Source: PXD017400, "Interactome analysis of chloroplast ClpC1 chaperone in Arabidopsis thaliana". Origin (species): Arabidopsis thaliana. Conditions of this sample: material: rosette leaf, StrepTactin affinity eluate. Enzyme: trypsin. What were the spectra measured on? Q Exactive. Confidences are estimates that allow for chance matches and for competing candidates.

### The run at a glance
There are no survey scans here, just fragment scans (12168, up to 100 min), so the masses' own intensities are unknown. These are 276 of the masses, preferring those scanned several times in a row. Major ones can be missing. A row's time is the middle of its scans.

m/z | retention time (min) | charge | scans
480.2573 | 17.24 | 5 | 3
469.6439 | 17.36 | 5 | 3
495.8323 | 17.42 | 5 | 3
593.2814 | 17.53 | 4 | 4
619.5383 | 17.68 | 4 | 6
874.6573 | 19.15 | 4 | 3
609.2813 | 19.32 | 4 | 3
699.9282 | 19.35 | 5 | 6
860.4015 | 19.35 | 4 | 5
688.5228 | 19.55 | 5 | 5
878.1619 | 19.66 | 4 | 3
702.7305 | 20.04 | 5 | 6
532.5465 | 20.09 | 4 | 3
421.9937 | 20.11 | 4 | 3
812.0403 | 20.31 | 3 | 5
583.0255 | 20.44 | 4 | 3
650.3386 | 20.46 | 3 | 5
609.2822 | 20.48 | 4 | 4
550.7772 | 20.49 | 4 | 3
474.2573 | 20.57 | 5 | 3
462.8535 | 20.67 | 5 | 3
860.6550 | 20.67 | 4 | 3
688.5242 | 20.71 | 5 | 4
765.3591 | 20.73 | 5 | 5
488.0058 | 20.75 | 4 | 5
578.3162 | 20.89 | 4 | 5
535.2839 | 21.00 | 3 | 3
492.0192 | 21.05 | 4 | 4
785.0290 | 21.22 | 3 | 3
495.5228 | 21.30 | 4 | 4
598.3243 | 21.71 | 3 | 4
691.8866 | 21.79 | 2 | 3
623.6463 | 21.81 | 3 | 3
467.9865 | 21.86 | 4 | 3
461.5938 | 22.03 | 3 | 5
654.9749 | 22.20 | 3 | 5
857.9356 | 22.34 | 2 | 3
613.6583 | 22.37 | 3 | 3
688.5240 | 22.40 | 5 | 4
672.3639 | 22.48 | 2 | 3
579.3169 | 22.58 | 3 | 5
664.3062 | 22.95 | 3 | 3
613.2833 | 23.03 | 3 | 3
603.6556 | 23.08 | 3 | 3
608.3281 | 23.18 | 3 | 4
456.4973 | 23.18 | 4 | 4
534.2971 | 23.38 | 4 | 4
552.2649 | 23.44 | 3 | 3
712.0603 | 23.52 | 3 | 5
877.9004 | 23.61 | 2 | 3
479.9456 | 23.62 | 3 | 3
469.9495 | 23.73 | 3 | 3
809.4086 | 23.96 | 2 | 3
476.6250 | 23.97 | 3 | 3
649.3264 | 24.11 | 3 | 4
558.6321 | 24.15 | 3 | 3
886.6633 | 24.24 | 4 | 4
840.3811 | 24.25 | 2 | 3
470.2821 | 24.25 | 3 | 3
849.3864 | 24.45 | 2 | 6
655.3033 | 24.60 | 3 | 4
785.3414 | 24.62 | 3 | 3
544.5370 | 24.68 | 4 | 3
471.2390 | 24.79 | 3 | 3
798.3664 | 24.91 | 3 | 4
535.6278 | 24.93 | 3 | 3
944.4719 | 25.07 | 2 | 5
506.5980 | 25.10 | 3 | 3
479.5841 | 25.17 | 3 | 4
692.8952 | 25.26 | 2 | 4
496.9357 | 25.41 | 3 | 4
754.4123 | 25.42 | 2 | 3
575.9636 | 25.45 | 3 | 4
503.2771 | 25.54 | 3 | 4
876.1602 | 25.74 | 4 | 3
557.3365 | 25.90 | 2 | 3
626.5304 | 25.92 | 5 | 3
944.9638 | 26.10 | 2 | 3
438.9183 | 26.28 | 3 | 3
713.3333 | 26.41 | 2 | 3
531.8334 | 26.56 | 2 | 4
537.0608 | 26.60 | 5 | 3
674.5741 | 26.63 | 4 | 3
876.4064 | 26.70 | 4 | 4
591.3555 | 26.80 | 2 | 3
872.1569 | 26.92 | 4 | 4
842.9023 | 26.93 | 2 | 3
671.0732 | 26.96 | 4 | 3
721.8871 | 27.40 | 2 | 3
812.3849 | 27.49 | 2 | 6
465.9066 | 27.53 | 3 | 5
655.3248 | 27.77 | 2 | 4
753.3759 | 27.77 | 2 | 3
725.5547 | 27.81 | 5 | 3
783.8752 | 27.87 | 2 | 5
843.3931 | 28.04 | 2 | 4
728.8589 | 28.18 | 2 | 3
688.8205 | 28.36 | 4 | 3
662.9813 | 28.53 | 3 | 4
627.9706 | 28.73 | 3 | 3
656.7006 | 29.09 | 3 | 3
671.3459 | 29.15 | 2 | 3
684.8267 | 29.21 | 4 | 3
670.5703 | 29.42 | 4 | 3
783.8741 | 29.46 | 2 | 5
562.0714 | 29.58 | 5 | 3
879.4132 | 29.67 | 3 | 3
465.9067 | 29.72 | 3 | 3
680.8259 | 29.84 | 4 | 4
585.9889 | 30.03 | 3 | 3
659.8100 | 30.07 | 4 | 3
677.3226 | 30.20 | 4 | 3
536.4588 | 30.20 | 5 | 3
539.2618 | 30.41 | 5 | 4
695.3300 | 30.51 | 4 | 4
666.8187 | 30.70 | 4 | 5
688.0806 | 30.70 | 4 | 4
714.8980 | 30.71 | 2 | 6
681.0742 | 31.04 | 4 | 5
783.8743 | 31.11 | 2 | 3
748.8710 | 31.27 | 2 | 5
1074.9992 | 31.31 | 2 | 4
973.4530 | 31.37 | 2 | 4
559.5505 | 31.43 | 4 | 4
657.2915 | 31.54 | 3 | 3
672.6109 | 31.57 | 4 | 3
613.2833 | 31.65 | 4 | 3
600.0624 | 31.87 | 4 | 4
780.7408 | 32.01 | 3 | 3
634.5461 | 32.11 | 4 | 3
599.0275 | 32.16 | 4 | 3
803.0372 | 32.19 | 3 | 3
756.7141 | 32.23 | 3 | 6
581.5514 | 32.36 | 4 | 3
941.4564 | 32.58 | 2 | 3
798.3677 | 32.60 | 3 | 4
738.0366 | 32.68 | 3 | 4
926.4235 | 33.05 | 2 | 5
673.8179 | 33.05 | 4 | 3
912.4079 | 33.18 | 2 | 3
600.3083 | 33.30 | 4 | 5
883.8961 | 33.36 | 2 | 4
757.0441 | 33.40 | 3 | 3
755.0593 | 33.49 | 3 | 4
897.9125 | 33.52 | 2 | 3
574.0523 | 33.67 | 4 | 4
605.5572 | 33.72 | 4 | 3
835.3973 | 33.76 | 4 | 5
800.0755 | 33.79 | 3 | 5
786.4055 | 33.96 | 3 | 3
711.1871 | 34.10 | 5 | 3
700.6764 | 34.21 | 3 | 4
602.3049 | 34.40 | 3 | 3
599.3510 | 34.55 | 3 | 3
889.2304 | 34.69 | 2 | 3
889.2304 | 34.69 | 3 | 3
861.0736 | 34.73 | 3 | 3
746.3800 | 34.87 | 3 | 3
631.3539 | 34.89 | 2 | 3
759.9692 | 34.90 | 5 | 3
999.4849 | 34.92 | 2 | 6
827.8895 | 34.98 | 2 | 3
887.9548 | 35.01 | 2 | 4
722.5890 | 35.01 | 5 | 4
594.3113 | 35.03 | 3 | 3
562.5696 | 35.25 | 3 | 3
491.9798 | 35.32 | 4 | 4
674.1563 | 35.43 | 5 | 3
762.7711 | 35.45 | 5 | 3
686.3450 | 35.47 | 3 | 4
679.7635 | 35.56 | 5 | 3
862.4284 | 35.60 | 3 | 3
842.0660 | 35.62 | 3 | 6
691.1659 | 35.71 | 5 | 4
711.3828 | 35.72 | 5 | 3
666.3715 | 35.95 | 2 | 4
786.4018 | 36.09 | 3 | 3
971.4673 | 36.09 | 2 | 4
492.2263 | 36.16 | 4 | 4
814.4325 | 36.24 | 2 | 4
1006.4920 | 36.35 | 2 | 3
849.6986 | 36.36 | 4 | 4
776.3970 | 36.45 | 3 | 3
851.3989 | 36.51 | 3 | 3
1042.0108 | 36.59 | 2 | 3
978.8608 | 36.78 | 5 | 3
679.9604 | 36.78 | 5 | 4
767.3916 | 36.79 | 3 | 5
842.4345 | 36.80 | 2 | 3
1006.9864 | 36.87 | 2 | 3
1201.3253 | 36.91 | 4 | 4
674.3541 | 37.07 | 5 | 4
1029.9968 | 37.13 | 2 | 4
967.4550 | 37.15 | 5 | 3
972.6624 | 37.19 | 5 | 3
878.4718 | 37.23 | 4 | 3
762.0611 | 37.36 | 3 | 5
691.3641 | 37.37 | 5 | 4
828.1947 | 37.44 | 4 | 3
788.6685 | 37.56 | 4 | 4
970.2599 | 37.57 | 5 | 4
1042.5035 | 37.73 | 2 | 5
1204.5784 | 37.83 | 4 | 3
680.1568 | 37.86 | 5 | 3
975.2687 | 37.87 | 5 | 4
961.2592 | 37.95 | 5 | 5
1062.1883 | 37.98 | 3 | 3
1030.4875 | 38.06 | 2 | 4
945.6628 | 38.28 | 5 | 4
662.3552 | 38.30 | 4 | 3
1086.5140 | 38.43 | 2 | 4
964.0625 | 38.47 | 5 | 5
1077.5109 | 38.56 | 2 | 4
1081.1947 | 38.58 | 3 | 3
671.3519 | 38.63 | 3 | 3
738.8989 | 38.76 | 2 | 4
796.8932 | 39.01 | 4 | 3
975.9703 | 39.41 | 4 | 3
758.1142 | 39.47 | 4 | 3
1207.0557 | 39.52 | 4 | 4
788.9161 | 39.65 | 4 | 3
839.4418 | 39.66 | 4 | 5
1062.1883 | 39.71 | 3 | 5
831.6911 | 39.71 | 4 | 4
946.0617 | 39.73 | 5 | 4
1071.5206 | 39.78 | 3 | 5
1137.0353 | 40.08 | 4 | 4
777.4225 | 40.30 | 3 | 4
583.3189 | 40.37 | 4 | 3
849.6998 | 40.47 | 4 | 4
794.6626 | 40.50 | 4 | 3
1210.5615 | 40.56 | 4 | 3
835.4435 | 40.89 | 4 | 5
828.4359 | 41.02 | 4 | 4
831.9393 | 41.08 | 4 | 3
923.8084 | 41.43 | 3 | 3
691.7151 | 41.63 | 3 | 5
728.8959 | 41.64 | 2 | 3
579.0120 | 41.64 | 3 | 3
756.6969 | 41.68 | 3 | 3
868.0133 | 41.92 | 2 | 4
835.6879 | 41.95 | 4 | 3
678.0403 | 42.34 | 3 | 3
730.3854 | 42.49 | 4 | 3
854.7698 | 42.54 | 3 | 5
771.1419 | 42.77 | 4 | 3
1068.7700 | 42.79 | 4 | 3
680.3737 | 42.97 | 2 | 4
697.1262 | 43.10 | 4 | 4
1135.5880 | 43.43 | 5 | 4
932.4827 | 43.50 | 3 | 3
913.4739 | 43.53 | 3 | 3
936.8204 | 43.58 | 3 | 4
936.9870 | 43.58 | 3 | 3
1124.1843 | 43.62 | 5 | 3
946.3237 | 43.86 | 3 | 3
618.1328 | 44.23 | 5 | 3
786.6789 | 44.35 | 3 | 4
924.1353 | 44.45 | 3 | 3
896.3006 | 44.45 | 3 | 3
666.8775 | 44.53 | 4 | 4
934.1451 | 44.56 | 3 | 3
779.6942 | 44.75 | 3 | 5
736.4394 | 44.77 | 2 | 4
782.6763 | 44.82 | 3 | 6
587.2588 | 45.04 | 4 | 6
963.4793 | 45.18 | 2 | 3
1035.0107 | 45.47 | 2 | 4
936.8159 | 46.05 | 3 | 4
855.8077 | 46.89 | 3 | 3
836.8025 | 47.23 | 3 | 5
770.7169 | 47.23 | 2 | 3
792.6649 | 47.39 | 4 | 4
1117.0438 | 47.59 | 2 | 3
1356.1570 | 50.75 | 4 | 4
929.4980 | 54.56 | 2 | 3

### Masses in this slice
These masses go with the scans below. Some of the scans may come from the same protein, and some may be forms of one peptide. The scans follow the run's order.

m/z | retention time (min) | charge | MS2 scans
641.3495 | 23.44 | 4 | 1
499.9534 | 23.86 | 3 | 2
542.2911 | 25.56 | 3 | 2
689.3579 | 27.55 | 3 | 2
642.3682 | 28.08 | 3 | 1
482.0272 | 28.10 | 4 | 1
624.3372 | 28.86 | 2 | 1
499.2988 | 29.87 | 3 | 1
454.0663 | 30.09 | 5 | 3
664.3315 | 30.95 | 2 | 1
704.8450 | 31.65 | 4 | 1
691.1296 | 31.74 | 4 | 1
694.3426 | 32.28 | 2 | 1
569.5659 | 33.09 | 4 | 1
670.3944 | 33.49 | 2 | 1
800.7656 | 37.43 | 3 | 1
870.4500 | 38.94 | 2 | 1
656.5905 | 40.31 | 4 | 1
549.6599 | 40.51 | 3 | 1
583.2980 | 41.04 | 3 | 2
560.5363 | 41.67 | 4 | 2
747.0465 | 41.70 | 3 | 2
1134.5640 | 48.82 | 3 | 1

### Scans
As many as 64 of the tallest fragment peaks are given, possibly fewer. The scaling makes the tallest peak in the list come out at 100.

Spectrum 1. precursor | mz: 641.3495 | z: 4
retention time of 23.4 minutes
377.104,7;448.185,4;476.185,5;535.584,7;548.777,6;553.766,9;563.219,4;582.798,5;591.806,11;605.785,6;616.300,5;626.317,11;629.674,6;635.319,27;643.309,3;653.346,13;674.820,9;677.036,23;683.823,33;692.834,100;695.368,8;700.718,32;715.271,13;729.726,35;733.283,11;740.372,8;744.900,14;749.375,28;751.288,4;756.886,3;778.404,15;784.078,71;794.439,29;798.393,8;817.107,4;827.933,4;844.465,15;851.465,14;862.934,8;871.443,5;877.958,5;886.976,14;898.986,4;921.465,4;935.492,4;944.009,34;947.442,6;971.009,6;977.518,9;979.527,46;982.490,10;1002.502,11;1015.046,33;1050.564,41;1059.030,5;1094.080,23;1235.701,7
Ranked matches:
1) LVYSAAANASHNKGFKETNLVISK 99%
Source protein: Large ribosomal subunit protein uL22c (rpl22, P56795)
Matched peaks:
y17+++	629.674
y18+++	653.346
y19+++	677.036
y20+++	700.718
y21+++	729.726
y22+++	784.078
y23+++	817.107
y15++	851.465
y17-NH3++	935.492
y17++	944.009
y18-NH3++	971.009
y18++	979.527
b19++	1002.502
y19++	1015.046
y20++	1050.564
y21++	1094.080
y11+	1235.701

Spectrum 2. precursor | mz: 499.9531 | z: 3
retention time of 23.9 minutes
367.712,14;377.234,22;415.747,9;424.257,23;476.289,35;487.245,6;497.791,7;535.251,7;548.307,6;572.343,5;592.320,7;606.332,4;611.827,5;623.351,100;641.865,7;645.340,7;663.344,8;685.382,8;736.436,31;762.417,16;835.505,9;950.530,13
Ranked matches:
1) KFSGKDVIFVTTR 99%
Source protein: Small ribosomal subunit protein eS7x (RPS7C, Q8LD03)
Matched peaks:
y4+	476.289
y5-NH3+	606.332
y5+	623.351
b6-H2O+	645.340
b6+	663.344
y12++	685.382
y6+	736.436
b7+	762.417
y7+	835.505
y8+	950.530

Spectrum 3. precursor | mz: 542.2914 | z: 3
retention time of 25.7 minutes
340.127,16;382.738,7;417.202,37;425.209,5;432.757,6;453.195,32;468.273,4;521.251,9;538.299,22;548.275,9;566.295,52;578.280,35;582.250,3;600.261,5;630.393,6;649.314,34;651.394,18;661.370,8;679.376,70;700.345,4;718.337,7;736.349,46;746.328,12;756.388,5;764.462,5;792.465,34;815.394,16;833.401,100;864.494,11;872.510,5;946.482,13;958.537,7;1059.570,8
Ranked matches:
1) LLDSHLIPSAGASESK 99%
Source protein: 14-3-3-like protein G-BOX factor 14 lambda (GRF6, P48349)
Matched peaks:
internal DSH	340.127
y9++	417.202
y5+	521.251
a5+	538.299
b5-H2O+	548.275
b5+	566.295
y6+	578.280
y7+	649.314
b6-H2O+	661.370
b6+	679.376
y8-H2O+	718.337
y8+	736.349
y15++	756.388
a7+	764.462
b7+	792.465
y9-H2O+	815.394
y9+	833.401
y10+	946.482
b9-H2O+	958.537
y11+	1059.570

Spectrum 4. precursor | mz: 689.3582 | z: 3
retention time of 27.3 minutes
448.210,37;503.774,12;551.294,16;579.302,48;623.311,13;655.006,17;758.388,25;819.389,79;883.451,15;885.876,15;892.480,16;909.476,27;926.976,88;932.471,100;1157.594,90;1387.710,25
Ranked matches:
1) NVSHLKTEPQLELEWDK 99%
Source protein: Single-stranded DNA-binding protein WHY2, mitochondrial (WHY2, Q8VYF7)
Matched peaks:
y3+	448.210
b9++	503.774
b5+	551.294
y9++	579.302
y12++	758.388
y6+	819.389
y14++	883.451
b8+	909.476
y15++	926.976
y7+	932.471
y9+	1157.594

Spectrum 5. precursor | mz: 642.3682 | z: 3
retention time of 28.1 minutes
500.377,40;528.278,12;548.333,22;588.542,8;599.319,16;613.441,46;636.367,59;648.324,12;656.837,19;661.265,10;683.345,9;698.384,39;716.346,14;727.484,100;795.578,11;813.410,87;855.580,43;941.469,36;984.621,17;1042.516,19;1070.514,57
Ranked matches:
1) ERIEAVDQEKNLLVLR 99%
Source protein: Bet v I/Major latex protein domain-containing protein (At1g23130, A0A5S9VMU6)
Matched peaks:
b4+	528.278
y9-NH3++	548.333
b5+	599.319
y5+	613.441
precursor-H2O+++	636.367
b6+	698.384
y6+	727.484
b7+	813.410
y7+	855.580
b8+	941.469
y8+	984.621
a9+	1042.516
b9+	1070.514

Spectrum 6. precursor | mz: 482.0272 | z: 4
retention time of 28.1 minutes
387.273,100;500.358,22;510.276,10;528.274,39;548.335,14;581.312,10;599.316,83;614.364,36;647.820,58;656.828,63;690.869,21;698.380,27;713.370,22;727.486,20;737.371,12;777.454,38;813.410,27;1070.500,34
The same neutral mass as scan 5, at another charge and at about the same time. The peaks in common include scan 5's b4+, b5+, b6+, b7+, b9+ and y6+.
Ranked matches:
1) ERIEAVDQEKNLLVLR 99%
Source protein: Bet v I/Major latex protein domain-containing protein (At1g23130, A0A5S9VMU6)
Matched peaks:
y3+	387.273
y4+	500.358
b4-H2O+	510.276
b4+	528.274
y9-NH3++	548.335
b5-H2O+	581.312
b5+	599.316
y10++	614.364
b11-H2O++	647.820
b11++	656.828
b6+	698.380
b12++	713.370
y6+	727.486
b7+	813.410
b9+	1070.500

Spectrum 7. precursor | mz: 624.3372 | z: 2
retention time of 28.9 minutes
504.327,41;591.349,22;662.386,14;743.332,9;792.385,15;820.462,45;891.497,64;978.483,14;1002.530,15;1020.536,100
Ranked matches:
1) NIEASAASPFLK 99%
Source protein: Protein-L-isoaspartate O-methyltransferase 1 (PIMT1, Q42539)
Matched peaks:
y4+	504.327
y5+	591.349
y6+	662.386
y8+	820.462
y9+	891.497
y10-H2O+	1002.530
y10+	1020.536

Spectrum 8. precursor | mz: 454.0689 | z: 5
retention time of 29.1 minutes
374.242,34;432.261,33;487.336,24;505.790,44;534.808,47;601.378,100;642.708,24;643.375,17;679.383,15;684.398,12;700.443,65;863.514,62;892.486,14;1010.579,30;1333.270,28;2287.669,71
Ranked matches:
1) IQVSNTKKPLFFYVNLAKR 90%
Source protein: Uncharacterized protein At2g34160 (At2g34160, O22969)
Matched peaks:
y7++	432.261
y4+	487.336
y8++	505.790
y5+	601.378
y16+++	642.708
y11++	684.398
y6+	700.443
y7+	863.514
y8+	1010.579

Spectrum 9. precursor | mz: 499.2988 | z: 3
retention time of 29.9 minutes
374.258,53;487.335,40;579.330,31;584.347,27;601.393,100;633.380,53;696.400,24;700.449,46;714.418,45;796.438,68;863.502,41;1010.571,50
Against scan 8, the neutral mass is about 770.43 Da lighter. Recurring here: scan 8's y4+, y6+, y7+ and y8+.
Ranked matches:
1) KPLFFYVNLAKR 99%
Source protein: Uncharacterized protein At2g34160 (At2g34160, O22969)
Matched peaks:
y3+	374.258
y4+	487.335
y9++	579.330
y5-NH3+	584.347
b5+	633.380
y6+	700.449
b6+	796.438
y7+	863.502
y8+	1010.571

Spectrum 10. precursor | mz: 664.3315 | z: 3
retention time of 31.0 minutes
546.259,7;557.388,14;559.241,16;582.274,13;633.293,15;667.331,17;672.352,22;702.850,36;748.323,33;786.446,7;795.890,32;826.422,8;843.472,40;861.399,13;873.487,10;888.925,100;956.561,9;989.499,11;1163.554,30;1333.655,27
Ranked matches:
1) TLGEWAGLC(pam)KIDSEGNAR 90%
Source protein: Small ribosomal subunit protein eS12z (RPS12A, Q9S9P1) (or a close relative)
Matched peaks:
y5+	546.259
y10++	582.274
y6+	633.293
y12++	667.331
y13++	702.850
y7+	748.323
y14++	795.890
y8+	861.399
y16++	888.925
y9+	989.499
y10+	1163.554
y12+	1333.655

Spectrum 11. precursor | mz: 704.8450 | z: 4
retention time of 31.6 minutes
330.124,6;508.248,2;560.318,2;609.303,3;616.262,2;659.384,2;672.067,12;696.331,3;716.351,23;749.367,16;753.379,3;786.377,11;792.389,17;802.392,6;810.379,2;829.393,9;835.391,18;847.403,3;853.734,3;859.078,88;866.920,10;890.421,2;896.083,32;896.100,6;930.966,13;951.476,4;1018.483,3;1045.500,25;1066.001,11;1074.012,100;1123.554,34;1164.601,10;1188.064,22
Ranked matches:
1) LQAEEVGGGDKEVVREYFNSTGFER 99%
Source protein: Magnesium protoporphyrin IX methyltransferase, chloroplastic (CHLM, Q9SW18)
Matched peaks:
y4+	508.248
y5+	609.303
y10-H2O++	616.262
y6+	696.331
y19+++	716.351
y20+++	749.367
y21+++	792.389
y13++	802.392
y7+	810.379
y22+++	835.391
y23+++	859.078
y14++	866.920
y15++	930.966
y18++	1045.500
y19++	1074.012
y20++	1123.554
y21++	1188.064

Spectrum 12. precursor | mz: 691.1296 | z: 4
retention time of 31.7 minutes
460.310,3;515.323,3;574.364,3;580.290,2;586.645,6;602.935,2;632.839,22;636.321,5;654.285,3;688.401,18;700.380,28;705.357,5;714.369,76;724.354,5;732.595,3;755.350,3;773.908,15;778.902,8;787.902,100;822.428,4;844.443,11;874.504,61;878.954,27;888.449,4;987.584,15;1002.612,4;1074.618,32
Ranked matches:
1) KSLSVKPHADGSGYFISLSVNNSILK 90%
Source protein: Single-stranded DNA-binding protein WHY2, mitochondrial (WHY2, Q8VYF7)
Matched peaks:
y4+	460.310
b5+	515.323
y5+	574.364
b13++	632.839
y6+	688.401
b14-H2O++	705.357
b14++	714.369
b15-H2O++	778.902
b15++	787.902
b16++	844.443
y8+	874.504
b17-H2O++	878.954
y9+	987.584
y10+	1074.618

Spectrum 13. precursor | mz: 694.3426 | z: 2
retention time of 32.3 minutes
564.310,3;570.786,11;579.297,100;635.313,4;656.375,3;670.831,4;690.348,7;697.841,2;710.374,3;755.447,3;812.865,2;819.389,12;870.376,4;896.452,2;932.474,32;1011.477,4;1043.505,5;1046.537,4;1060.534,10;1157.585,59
Relative to scan 4, the neutral mass is about 678.38 Da lighter. Recurring here: that scan's y6+, y7+, y9+ and y9++.
Ranked matches:
1) TEPQLELEWDK 99%
Source protein: Single-stranded DNA-binding protein WHY2, mitochondrial (WHY2, Q8VYF7)
Matched peaks:
y9-NH3++	570.786
y9++	579.297
y5+	690.348
internal PQLELE	710.374
y6+	819.389
y7+	932.474
y8-NH3+	1043.505
y8+	1060.534
y9+	1157.585

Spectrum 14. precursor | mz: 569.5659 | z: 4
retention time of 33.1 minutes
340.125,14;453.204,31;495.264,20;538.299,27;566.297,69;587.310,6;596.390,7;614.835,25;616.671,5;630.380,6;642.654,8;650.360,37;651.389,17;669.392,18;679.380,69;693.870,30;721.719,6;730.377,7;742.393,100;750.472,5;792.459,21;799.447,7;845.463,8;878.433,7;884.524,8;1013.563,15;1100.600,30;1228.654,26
Relative to scan 3, the neutral mass is about 650.38 Da heavier. Shared peaks include that scan's b5+, b6+ and b7+. Moved by the same mass, divided by the ion's charge: that scan's y6+ to 1228.654 (y11+ here), y9++ to 742.393 (y14++ here).
Ranked matches:
1) LLDSHLIPSAGASESKVFYLK 99%
Source protein: 14-3-3-like protein G-BOX factor 14 lambda (GRF6, P48349)
Matched peaks:
internal DSH	340.125
y14+++	495.264
a5+	538.299
b5+	566.297
y11++	614.835
y12++	650.360
y5+	669.392
b6+	679.380
y13++	693.870
y14++	742.393
b7+	792.459
y7+	884.524
y8+	1013.563
y9+	1100.600
y11+	1228.654

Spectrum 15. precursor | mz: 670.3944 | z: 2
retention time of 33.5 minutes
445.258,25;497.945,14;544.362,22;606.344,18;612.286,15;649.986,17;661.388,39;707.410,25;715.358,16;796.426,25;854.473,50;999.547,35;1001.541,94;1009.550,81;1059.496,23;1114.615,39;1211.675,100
Against scan 9, this peptide measures about 156.10 Da lighter. Shared peaks include that scan's b6+. Moved by the same mass: scan 9's y7+ to 707.410 (y6+ here), y8+ to 854.473 (y7+ here).
Ranked matches:
1) KPLFFYVNLAK 99%
Source protein: Uncharacterized protein At2g34160 (At2g34160, O22969)
Matched peaks:
y10++	606.344
precursor-H2O++	661.388
y6+	707.410
b6+	796.426
y7+	854.473
y8+	1001.541
b8+	1009.550
y9+	1114.615
y10+	1211.675

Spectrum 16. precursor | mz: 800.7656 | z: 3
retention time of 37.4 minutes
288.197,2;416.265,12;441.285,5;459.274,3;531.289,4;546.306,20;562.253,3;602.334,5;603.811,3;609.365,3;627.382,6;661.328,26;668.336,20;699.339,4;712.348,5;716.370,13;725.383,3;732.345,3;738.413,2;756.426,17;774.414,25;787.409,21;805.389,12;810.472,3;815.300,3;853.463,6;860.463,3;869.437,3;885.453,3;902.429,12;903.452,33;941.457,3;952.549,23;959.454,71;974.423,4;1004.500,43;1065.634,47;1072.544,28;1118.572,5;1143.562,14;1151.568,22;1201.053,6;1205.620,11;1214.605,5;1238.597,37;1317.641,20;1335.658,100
Ranked matches:
1) GKAALSVEPVLPSFTEIDSGNLR 99%
Source protein: Single-stranded DNA-binding protein WHY2, mitochondrial (WHY2, Q8VYF7)
Matched peaks:
b5+	441.285
y4+	459.274
y5+	546.306
internal PSFTE	562.253
b7-H2O+	609.365
b7+	627.382
y6+	661.328
y12++	668.336
y13-NH3++	716.370
b8-H2O+	738.413
b8+	756.426
y7+	774.414
b9+	853.463
y8-H2O+	885.453
y8+	903.452
b10+	952.549
y9+	1004.500
b11+	1065.634
y10+	1151.568
y11+	1238.597
y12-H2O+	1317.641
y12+	1335.658

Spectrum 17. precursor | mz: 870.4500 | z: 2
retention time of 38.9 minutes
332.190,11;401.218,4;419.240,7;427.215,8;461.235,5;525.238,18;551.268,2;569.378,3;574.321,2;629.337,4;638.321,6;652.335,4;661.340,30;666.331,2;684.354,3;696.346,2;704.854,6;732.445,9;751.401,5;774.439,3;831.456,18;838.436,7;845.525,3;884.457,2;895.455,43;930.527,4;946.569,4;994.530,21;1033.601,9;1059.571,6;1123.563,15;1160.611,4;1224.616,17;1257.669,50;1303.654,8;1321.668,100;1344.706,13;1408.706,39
Ranked matches:
1) FALSPTEVGSLISM(ox)GSK 99%
Source protein: Single-stranded DNA-binding protein WHY2, mitochondrial (WHY2, Q8VYF7)
Matched peaks:
b4-H2O+	401.218
y5-CH4SO+	461.235
y5+	525.238
y6-CH4SO+	574.321
y13-CH4SO++	629.337
y6+	638.321
y13-H2O++	652.335
y13++	661.340
y14-NH3++	696.346
y14++	704.854
y7+	751.401
y8-CH4SO+	774.439
y9-CH4SO+	831.456
y8+	838.436
b9-H2O+	884.457
y9+	895.455
y10-CH4SO+	930.527
y10+	994.530
y11-CH4SO+	1059.571
y11+	1123.563
y12-CH4SO+	1160.611
y12+	1224.616
y13-CH4SO+	1257.669
y13-H2O+	1303.654
y13+	1321.668
y14-CH4SO+	1344.706
y14+	1408.706

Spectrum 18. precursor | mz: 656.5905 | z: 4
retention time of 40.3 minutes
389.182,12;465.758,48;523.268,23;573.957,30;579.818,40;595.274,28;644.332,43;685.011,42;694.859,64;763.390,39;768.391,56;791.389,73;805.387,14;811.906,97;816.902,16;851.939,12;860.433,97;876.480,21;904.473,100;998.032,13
Ranked matches:
1) AALSVEPVLPSFTEIDSGNLRIDR plus an aluminium ion in place of three protons (+23.958 Da), site not determined 40%
Source protein: Single-stranded DNA-binding protein WHY2, mitochondrial (WHY2, Q8VYF7), if the peptide is right
Matched peaks:
y8++	465.758
y9++	523.268
y15+++	573.957
y10++	579.818
b6+	595.274
y11++	644.332
y12++	694.859
a8+	763.390
y13++	768.391
b8+	791.389
y14++	811.906
y15++	860.433
a9+	876.480
b9+	904.473

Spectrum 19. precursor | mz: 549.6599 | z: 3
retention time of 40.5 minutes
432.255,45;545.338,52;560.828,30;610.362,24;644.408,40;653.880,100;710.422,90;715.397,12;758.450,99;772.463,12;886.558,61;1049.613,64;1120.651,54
Ranked matches:
1) NLLSVAYKNVIGSLR 99%
Source protein: 14-3-3-like protein G-BOX factor 14 lambda (GRF6, P48349) (or a close relative)
Matched peaks:
y4+	432.255
y5+	545.338
y10++	560.828
y11++	610.362
y6+	644.408
y12++	653.880
y13++	710.422
y7+	758.450
y8+	886.558
y9+	1049.613
y10+	1120.651

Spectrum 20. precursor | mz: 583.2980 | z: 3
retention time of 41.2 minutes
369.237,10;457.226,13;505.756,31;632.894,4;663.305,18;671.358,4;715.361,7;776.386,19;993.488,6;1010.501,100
Ranked matches:
1) TAFSFALPHIMGWNR 90%
Source protein: Single-stranded DNA-binding protein WHY2, mitochondrial (WHY2, Q8VYF7)
Matched peaks:
y7++	457.226
y8++	505.756
y5+	663.305
y11++	671.358
y6+	776.386
y8-NH3+	993.488
y8+	1010.501

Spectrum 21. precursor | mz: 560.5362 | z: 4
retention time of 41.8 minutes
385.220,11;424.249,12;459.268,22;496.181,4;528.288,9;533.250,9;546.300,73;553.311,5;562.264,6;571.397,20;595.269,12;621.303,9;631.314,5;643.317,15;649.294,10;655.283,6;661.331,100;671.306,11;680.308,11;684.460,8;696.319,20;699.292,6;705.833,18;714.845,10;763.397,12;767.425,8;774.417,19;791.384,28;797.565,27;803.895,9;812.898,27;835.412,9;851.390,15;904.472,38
Ranked matches:
1) AALSVEPVLPSFTEIDSGNLR + an aluminium ion in place of three protons (+23.958 Da) (site open) 40%
Source protein: Single-stranded DNA-binding protein WHY2, mitochondrial (WHY2, Q8VYF7), if the peptide is right
Matched peaks:
y3-NH3+	385.220
y4+	459.268
y5-H2O+	528.288
y5+	546.300
b6+	595.269
y6-H2O+	643.317
y6+	661.331
a8+	763.397
y7+	774.417
b8+	791.384
b9+	904.472

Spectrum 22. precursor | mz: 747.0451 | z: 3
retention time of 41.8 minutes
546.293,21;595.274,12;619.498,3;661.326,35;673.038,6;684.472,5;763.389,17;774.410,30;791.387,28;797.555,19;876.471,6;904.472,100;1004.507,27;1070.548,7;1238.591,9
Ranked matches:
1) AALSVEPVLPSFTEIDSGNLR plus an aluminium ion in place of three protons (+23.958 Da), site not determined 40%
Source protein: Single-stranded DNA-binding protein WHY2, mitochondrial (WHY2, Q8VYF7), if the peptide is right
Matched peaks:
y5+	546.293
b6+	595.274
y6+	661.326
a8+	763.389
y7+	774.410
b8+	791.387
a9+	876.471
b9+	904.472
y9+	1004.507
b11-H2O+	1070.548
y11+	1238.591

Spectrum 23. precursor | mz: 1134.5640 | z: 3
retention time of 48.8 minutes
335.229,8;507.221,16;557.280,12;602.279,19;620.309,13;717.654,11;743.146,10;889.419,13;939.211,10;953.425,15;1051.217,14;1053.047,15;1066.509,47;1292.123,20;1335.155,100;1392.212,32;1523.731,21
Ranked matches:
1) SYANALISSFEDPEKILEQTVIEM(ox)NSDLTK 60%
Source protein: Membrane-associated protein VIPP1, chloroplastic (VIPP1, O80796), if the peptide is right
Matched peaks:
b5+	507.221
b6+	620.309
y8+	953.425
y9+	1066.509
y23++	1335.155
y13+	1523.731

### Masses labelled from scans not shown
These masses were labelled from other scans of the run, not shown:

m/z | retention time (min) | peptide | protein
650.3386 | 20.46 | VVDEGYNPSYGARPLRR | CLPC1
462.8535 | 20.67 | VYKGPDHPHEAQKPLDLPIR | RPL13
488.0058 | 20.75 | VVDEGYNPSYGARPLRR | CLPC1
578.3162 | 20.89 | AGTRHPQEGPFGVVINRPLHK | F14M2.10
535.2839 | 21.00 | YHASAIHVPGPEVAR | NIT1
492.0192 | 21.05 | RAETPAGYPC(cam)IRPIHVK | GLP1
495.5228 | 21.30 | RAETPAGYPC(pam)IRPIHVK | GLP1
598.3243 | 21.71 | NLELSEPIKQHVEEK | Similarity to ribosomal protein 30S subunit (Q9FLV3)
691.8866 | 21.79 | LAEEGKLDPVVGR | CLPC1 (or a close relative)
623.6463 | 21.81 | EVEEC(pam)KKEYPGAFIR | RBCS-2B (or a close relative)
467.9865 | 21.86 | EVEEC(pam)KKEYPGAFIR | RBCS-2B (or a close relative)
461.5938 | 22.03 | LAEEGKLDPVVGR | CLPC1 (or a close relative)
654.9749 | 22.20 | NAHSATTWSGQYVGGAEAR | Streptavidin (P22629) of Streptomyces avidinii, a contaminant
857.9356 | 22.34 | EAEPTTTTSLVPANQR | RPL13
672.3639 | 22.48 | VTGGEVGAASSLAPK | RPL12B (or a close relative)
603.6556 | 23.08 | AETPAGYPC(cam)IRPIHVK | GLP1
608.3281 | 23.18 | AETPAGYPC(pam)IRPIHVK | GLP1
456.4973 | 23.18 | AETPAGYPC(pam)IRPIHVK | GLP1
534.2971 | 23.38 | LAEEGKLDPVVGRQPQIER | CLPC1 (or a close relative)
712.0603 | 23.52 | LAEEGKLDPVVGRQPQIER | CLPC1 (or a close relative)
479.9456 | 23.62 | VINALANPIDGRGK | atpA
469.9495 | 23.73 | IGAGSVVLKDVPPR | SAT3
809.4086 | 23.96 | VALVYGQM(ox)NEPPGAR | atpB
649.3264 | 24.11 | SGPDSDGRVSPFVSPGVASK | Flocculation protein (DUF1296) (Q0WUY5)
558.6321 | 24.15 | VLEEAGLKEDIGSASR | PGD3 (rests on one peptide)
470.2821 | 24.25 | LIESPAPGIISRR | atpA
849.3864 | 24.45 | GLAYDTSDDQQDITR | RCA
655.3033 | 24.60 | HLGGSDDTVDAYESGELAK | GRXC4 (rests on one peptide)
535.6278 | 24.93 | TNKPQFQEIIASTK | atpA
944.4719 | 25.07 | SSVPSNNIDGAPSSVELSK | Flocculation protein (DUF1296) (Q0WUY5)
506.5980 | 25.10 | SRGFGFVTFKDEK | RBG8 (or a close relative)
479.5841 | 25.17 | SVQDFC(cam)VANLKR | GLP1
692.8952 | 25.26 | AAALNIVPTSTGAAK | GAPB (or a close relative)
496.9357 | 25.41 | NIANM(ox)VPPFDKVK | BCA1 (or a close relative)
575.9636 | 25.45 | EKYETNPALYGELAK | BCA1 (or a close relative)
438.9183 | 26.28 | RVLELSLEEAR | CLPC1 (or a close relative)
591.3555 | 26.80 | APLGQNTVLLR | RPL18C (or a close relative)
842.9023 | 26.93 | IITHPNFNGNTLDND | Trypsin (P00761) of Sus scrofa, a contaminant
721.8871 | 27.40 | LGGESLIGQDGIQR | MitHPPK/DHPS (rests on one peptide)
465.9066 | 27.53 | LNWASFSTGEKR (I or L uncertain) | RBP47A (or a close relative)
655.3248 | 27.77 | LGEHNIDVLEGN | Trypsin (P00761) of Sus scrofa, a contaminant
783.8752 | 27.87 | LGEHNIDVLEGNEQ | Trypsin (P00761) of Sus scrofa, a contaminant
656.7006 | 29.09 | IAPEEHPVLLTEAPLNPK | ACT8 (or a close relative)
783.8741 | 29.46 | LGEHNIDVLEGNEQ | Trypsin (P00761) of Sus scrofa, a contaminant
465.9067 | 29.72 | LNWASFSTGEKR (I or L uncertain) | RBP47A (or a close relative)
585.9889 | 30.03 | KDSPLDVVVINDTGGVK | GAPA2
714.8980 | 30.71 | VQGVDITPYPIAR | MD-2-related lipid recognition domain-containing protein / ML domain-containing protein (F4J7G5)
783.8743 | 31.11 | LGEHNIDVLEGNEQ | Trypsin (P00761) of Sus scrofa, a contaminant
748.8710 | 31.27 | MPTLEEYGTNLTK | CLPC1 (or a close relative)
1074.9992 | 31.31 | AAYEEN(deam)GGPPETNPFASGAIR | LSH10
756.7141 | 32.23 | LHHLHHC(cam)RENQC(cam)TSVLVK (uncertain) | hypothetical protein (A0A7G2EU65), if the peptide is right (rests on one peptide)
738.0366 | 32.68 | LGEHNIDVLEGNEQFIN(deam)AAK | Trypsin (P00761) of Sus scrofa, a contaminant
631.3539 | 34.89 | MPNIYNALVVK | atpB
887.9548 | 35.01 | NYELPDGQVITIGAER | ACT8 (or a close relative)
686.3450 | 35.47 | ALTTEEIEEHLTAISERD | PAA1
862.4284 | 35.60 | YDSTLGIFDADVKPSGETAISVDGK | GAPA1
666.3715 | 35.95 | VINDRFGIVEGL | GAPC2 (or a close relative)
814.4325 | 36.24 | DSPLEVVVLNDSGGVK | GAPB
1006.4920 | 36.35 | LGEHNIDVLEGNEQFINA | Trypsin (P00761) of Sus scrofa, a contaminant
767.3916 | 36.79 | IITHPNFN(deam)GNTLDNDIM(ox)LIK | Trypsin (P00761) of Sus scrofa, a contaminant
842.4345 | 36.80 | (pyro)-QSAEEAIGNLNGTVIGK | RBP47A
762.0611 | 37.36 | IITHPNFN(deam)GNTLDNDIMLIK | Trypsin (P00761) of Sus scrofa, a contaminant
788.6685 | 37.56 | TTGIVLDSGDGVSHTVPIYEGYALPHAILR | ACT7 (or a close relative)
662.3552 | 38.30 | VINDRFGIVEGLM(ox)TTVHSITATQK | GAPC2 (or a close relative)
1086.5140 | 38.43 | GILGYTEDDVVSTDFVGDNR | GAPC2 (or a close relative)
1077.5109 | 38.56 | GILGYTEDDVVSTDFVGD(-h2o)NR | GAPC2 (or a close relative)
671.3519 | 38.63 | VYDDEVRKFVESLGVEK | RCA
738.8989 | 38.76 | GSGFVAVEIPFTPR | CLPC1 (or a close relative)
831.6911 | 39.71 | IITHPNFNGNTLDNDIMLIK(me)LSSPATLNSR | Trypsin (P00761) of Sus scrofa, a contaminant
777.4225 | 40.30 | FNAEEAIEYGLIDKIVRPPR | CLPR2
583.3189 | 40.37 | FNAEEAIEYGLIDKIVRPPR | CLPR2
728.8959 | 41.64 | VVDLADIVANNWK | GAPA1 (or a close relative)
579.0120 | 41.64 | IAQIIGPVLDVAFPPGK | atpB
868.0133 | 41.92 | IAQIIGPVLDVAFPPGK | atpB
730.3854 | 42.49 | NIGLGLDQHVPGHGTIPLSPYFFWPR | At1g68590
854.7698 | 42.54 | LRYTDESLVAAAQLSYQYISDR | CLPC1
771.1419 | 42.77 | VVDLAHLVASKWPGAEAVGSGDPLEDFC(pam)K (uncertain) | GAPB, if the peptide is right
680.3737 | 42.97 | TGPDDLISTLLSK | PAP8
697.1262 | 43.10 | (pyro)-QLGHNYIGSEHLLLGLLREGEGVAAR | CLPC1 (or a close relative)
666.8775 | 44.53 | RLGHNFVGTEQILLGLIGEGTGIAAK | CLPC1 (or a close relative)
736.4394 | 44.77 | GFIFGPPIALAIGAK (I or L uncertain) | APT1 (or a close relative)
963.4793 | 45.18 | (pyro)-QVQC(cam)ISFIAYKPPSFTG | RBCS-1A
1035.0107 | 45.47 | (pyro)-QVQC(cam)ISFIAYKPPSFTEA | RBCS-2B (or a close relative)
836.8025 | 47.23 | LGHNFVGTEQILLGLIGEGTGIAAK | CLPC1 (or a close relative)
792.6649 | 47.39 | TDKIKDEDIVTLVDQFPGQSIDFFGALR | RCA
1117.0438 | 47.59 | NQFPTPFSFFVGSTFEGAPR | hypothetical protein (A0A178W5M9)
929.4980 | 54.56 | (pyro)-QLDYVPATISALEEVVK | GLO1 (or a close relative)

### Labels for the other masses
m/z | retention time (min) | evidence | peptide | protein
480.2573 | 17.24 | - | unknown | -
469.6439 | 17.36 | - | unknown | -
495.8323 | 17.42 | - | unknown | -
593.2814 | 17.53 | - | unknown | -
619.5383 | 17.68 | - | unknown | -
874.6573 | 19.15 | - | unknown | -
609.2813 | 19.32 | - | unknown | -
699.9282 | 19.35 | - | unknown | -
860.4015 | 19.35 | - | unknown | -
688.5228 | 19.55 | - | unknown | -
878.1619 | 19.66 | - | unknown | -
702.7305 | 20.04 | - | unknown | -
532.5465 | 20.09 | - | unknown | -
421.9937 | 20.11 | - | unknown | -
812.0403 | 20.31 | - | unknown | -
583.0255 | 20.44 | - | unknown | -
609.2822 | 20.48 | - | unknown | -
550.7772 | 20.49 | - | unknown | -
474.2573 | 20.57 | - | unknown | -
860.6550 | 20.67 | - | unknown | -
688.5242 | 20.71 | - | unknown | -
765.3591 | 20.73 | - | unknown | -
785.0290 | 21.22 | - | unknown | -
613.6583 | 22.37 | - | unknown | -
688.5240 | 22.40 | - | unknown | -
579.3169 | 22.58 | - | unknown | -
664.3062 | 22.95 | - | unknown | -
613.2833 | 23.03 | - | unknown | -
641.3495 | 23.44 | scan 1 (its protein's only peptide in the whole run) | LVYSAAANASHNKGFKETNLVISK | rpl22 (rests on one peptide)
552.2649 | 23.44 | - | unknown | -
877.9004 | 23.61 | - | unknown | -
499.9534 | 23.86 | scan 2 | KFSGKDVIFVTTR | RPS7C
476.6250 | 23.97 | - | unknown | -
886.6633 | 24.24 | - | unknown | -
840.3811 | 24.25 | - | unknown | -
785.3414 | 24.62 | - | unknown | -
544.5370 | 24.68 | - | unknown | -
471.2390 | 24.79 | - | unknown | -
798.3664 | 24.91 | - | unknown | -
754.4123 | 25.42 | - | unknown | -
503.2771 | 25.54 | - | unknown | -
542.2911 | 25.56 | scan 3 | LLDSHLIPSAGASESK | GRF6
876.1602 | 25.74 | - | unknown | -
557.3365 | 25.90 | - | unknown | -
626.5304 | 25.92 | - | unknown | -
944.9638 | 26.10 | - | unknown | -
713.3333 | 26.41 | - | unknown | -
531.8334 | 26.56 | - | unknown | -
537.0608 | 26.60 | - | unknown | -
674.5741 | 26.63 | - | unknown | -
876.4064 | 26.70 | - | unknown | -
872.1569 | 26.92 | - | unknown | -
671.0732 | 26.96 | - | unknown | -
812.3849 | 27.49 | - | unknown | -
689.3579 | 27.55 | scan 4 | NVSHLKTEPQLELEWDK | WHY2
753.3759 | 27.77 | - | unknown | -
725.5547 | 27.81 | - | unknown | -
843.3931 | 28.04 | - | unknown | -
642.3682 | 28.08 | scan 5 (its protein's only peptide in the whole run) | ERIEAVDQEKNLLVLR | Bet v I/Major latex protein domain-containing protein (A0A5S9VMU6) (rests on one peptide)
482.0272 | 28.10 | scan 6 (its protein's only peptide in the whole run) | ERIEAVDQEKNLLVLR | Bet v I/Major latex protein domain-containing protein (A0A5S9VMU6) (rests on one peptide)
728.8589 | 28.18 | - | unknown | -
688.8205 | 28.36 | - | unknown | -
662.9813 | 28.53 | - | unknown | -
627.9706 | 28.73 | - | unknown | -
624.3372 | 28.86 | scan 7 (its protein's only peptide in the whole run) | NIEASAASPFLK | PIMT1 (rests on one peptide)
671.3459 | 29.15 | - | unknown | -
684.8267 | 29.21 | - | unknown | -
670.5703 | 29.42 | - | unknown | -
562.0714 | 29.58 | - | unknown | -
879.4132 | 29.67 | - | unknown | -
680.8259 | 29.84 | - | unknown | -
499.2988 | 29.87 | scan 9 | KPLFFYVNLAKR | At2g34160
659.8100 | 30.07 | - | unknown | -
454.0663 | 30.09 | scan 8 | IQVSNTKKPLFFYVNLAKR | At2g34160
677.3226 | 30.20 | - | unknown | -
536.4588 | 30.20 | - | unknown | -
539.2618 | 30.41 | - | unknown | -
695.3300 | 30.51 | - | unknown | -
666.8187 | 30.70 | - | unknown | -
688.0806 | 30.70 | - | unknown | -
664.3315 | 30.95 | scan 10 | TLGEWAGLC(pam)KIDSEGNAR | RPS12A (or a close relative)
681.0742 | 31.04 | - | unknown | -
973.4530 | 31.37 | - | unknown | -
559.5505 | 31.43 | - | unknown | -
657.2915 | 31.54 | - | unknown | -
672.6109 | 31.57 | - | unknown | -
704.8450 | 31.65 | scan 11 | LQAEEVGGGDKEVVREYFNSTGFER | CHLM
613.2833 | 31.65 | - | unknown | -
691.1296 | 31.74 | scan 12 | KSLSVKPHADGSGYFISLSVNNSILK | WHY2
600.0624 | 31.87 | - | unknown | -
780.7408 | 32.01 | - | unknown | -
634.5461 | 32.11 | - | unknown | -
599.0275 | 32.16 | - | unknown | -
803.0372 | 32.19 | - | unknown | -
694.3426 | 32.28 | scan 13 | TEPQLELEWDK | WHY2
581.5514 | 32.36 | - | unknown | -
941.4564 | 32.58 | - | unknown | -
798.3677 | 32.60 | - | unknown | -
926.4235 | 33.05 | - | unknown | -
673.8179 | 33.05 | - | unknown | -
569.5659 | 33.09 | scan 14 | LLDSHLIPSAGASESKVFYLK | GRF6
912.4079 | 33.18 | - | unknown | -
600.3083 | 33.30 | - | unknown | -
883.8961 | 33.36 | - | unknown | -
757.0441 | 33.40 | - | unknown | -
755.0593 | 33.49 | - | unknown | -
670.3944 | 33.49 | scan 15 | KPLFFYVNLAK | At2g34160
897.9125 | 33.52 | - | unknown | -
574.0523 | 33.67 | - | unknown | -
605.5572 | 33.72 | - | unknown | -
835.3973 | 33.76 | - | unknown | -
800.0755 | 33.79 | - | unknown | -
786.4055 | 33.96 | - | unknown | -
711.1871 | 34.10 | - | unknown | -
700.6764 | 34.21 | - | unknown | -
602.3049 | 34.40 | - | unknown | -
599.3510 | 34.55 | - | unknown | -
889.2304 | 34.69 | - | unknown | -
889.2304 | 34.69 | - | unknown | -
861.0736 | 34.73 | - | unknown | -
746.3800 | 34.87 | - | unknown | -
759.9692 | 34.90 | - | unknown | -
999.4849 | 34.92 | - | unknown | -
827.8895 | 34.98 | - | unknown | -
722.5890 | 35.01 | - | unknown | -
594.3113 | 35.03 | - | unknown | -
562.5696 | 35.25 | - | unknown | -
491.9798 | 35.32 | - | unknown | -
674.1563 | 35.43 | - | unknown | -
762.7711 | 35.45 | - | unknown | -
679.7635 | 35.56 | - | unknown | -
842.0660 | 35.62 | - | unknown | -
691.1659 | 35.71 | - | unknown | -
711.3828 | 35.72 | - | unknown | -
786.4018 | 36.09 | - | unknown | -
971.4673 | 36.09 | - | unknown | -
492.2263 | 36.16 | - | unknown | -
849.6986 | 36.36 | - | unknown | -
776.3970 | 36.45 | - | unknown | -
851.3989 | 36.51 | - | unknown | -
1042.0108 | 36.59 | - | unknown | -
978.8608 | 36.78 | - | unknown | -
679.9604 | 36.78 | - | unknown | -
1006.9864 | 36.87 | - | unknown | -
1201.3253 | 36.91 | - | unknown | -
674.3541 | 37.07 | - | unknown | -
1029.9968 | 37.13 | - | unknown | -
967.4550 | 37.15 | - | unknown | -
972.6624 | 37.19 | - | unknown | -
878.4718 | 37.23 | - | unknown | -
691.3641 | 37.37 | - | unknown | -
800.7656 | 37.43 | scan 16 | GKAALSVEPVLPSFTEIDSGNLR | WHY2
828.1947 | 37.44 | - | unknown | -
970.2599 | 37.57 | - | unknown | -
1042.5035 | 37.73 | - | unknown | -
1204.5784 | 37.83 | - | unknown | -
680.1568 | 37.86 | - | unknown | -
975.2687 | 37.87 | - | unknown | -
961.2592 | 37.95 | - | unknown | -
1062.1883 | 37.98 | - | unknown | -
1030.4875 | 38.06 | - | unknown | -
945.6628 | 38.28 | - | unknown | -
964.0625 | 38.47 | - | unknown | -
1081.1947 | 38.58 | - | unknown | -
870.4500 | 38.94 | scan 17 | FALSPTEVGSLISM(ox)GSK | WHY2
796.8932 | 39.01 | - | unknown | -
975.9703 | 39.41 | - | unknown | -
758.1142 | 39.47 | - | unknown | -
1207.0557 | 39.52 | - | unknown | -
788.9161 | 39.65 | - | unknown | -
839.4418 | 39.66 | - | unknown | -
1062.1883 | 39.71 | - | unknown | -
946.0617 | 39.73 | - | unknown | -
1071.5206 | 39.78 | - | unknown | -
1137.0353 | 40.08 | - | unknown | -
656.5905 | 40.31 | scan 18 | AALSVEPVLPSFTEIDSGNLRIDR with an aluminium ion in place of three protons (+23.958 Da) (unlocalised) (only a guess) | WHY2, if the peptide is right
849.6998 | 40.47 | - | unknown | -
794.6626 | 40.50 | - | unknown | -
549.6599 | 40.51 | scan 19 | NLLSVAYKNVIGSLR | GRF6 (or a close relative)
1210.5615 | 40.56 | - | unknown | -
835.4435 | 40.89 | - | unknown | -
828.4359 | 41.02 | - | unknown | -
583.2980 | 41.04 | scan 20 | TAFSFALPHIMGWNR | WHY2
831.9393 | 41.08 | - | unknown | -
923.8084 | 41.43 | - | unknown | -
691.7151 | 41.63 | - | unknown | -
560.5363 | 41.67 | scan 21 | AALSVEPVLPSFTEIDSGNLR and an aluminium ion in place of three protons (+23.958 Da), position not fixed by the fragments (only a guess) | WHY2, if the peptide is right
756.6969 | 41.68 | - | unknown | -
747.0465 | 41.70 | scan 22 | AALSVEPVLPSFTEIDSGNLR with an aluminium ion in place of three protons (+23.958 Da); the site is not settled (only a guess) | WHY2, if the peptide is right
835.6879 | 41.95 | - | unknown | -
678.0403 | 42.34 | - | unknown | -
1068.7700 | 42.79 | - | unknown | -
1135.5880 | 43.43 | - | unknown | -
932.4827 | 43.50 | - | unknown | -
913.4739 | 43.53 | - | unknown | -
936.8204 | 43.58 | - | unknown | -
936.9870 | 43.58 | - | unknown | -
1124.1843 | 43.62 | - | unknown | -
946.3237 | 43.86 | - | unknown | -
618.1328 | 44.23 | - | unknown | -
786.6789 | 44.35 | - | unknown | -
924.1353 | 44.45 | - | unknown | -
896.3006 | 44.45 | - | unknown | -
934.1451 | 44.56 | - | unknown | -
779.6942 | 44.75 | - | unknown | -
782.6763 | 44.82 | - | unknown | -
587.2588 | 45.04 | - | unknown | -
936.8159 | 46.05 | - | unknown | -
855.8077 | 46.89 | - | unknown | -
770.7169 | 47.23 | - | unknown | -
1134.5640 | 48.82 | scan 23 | SYANALISSFEDPEKILEQTVIEM(ox)NSDLTK (uncertain) | VIPP1, if the peptide is right
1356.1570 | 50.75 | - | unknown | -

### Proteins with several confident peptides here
- Scans 3, 14 and 19: 3 peptides of 14-3-3-like protein G-BOX factor 14 lambda (GRF6, P48349). These scans cover residues 49-63 and 109-129 of its 248 residues. 1 of the peptides could also come from a close relative.
- Scans 4, 12, 13, 16, 17 and 20: 6 peptides of Single-stranded DNA-binding protein WHY2, mitochondrial (WHY2, Q8VYF7). These scans cover residues 63-85, 113-129, 150-175, 194-208 and 222-238 of its 238 residues. Scans 18, 21 and 22 may belong here too.
- Scans 8, 9 and 15: 3 peptides of Uncharacterized protein At2g34160 (At2g34160, O22969). These scans cover residues 23-41 of its 130 residues.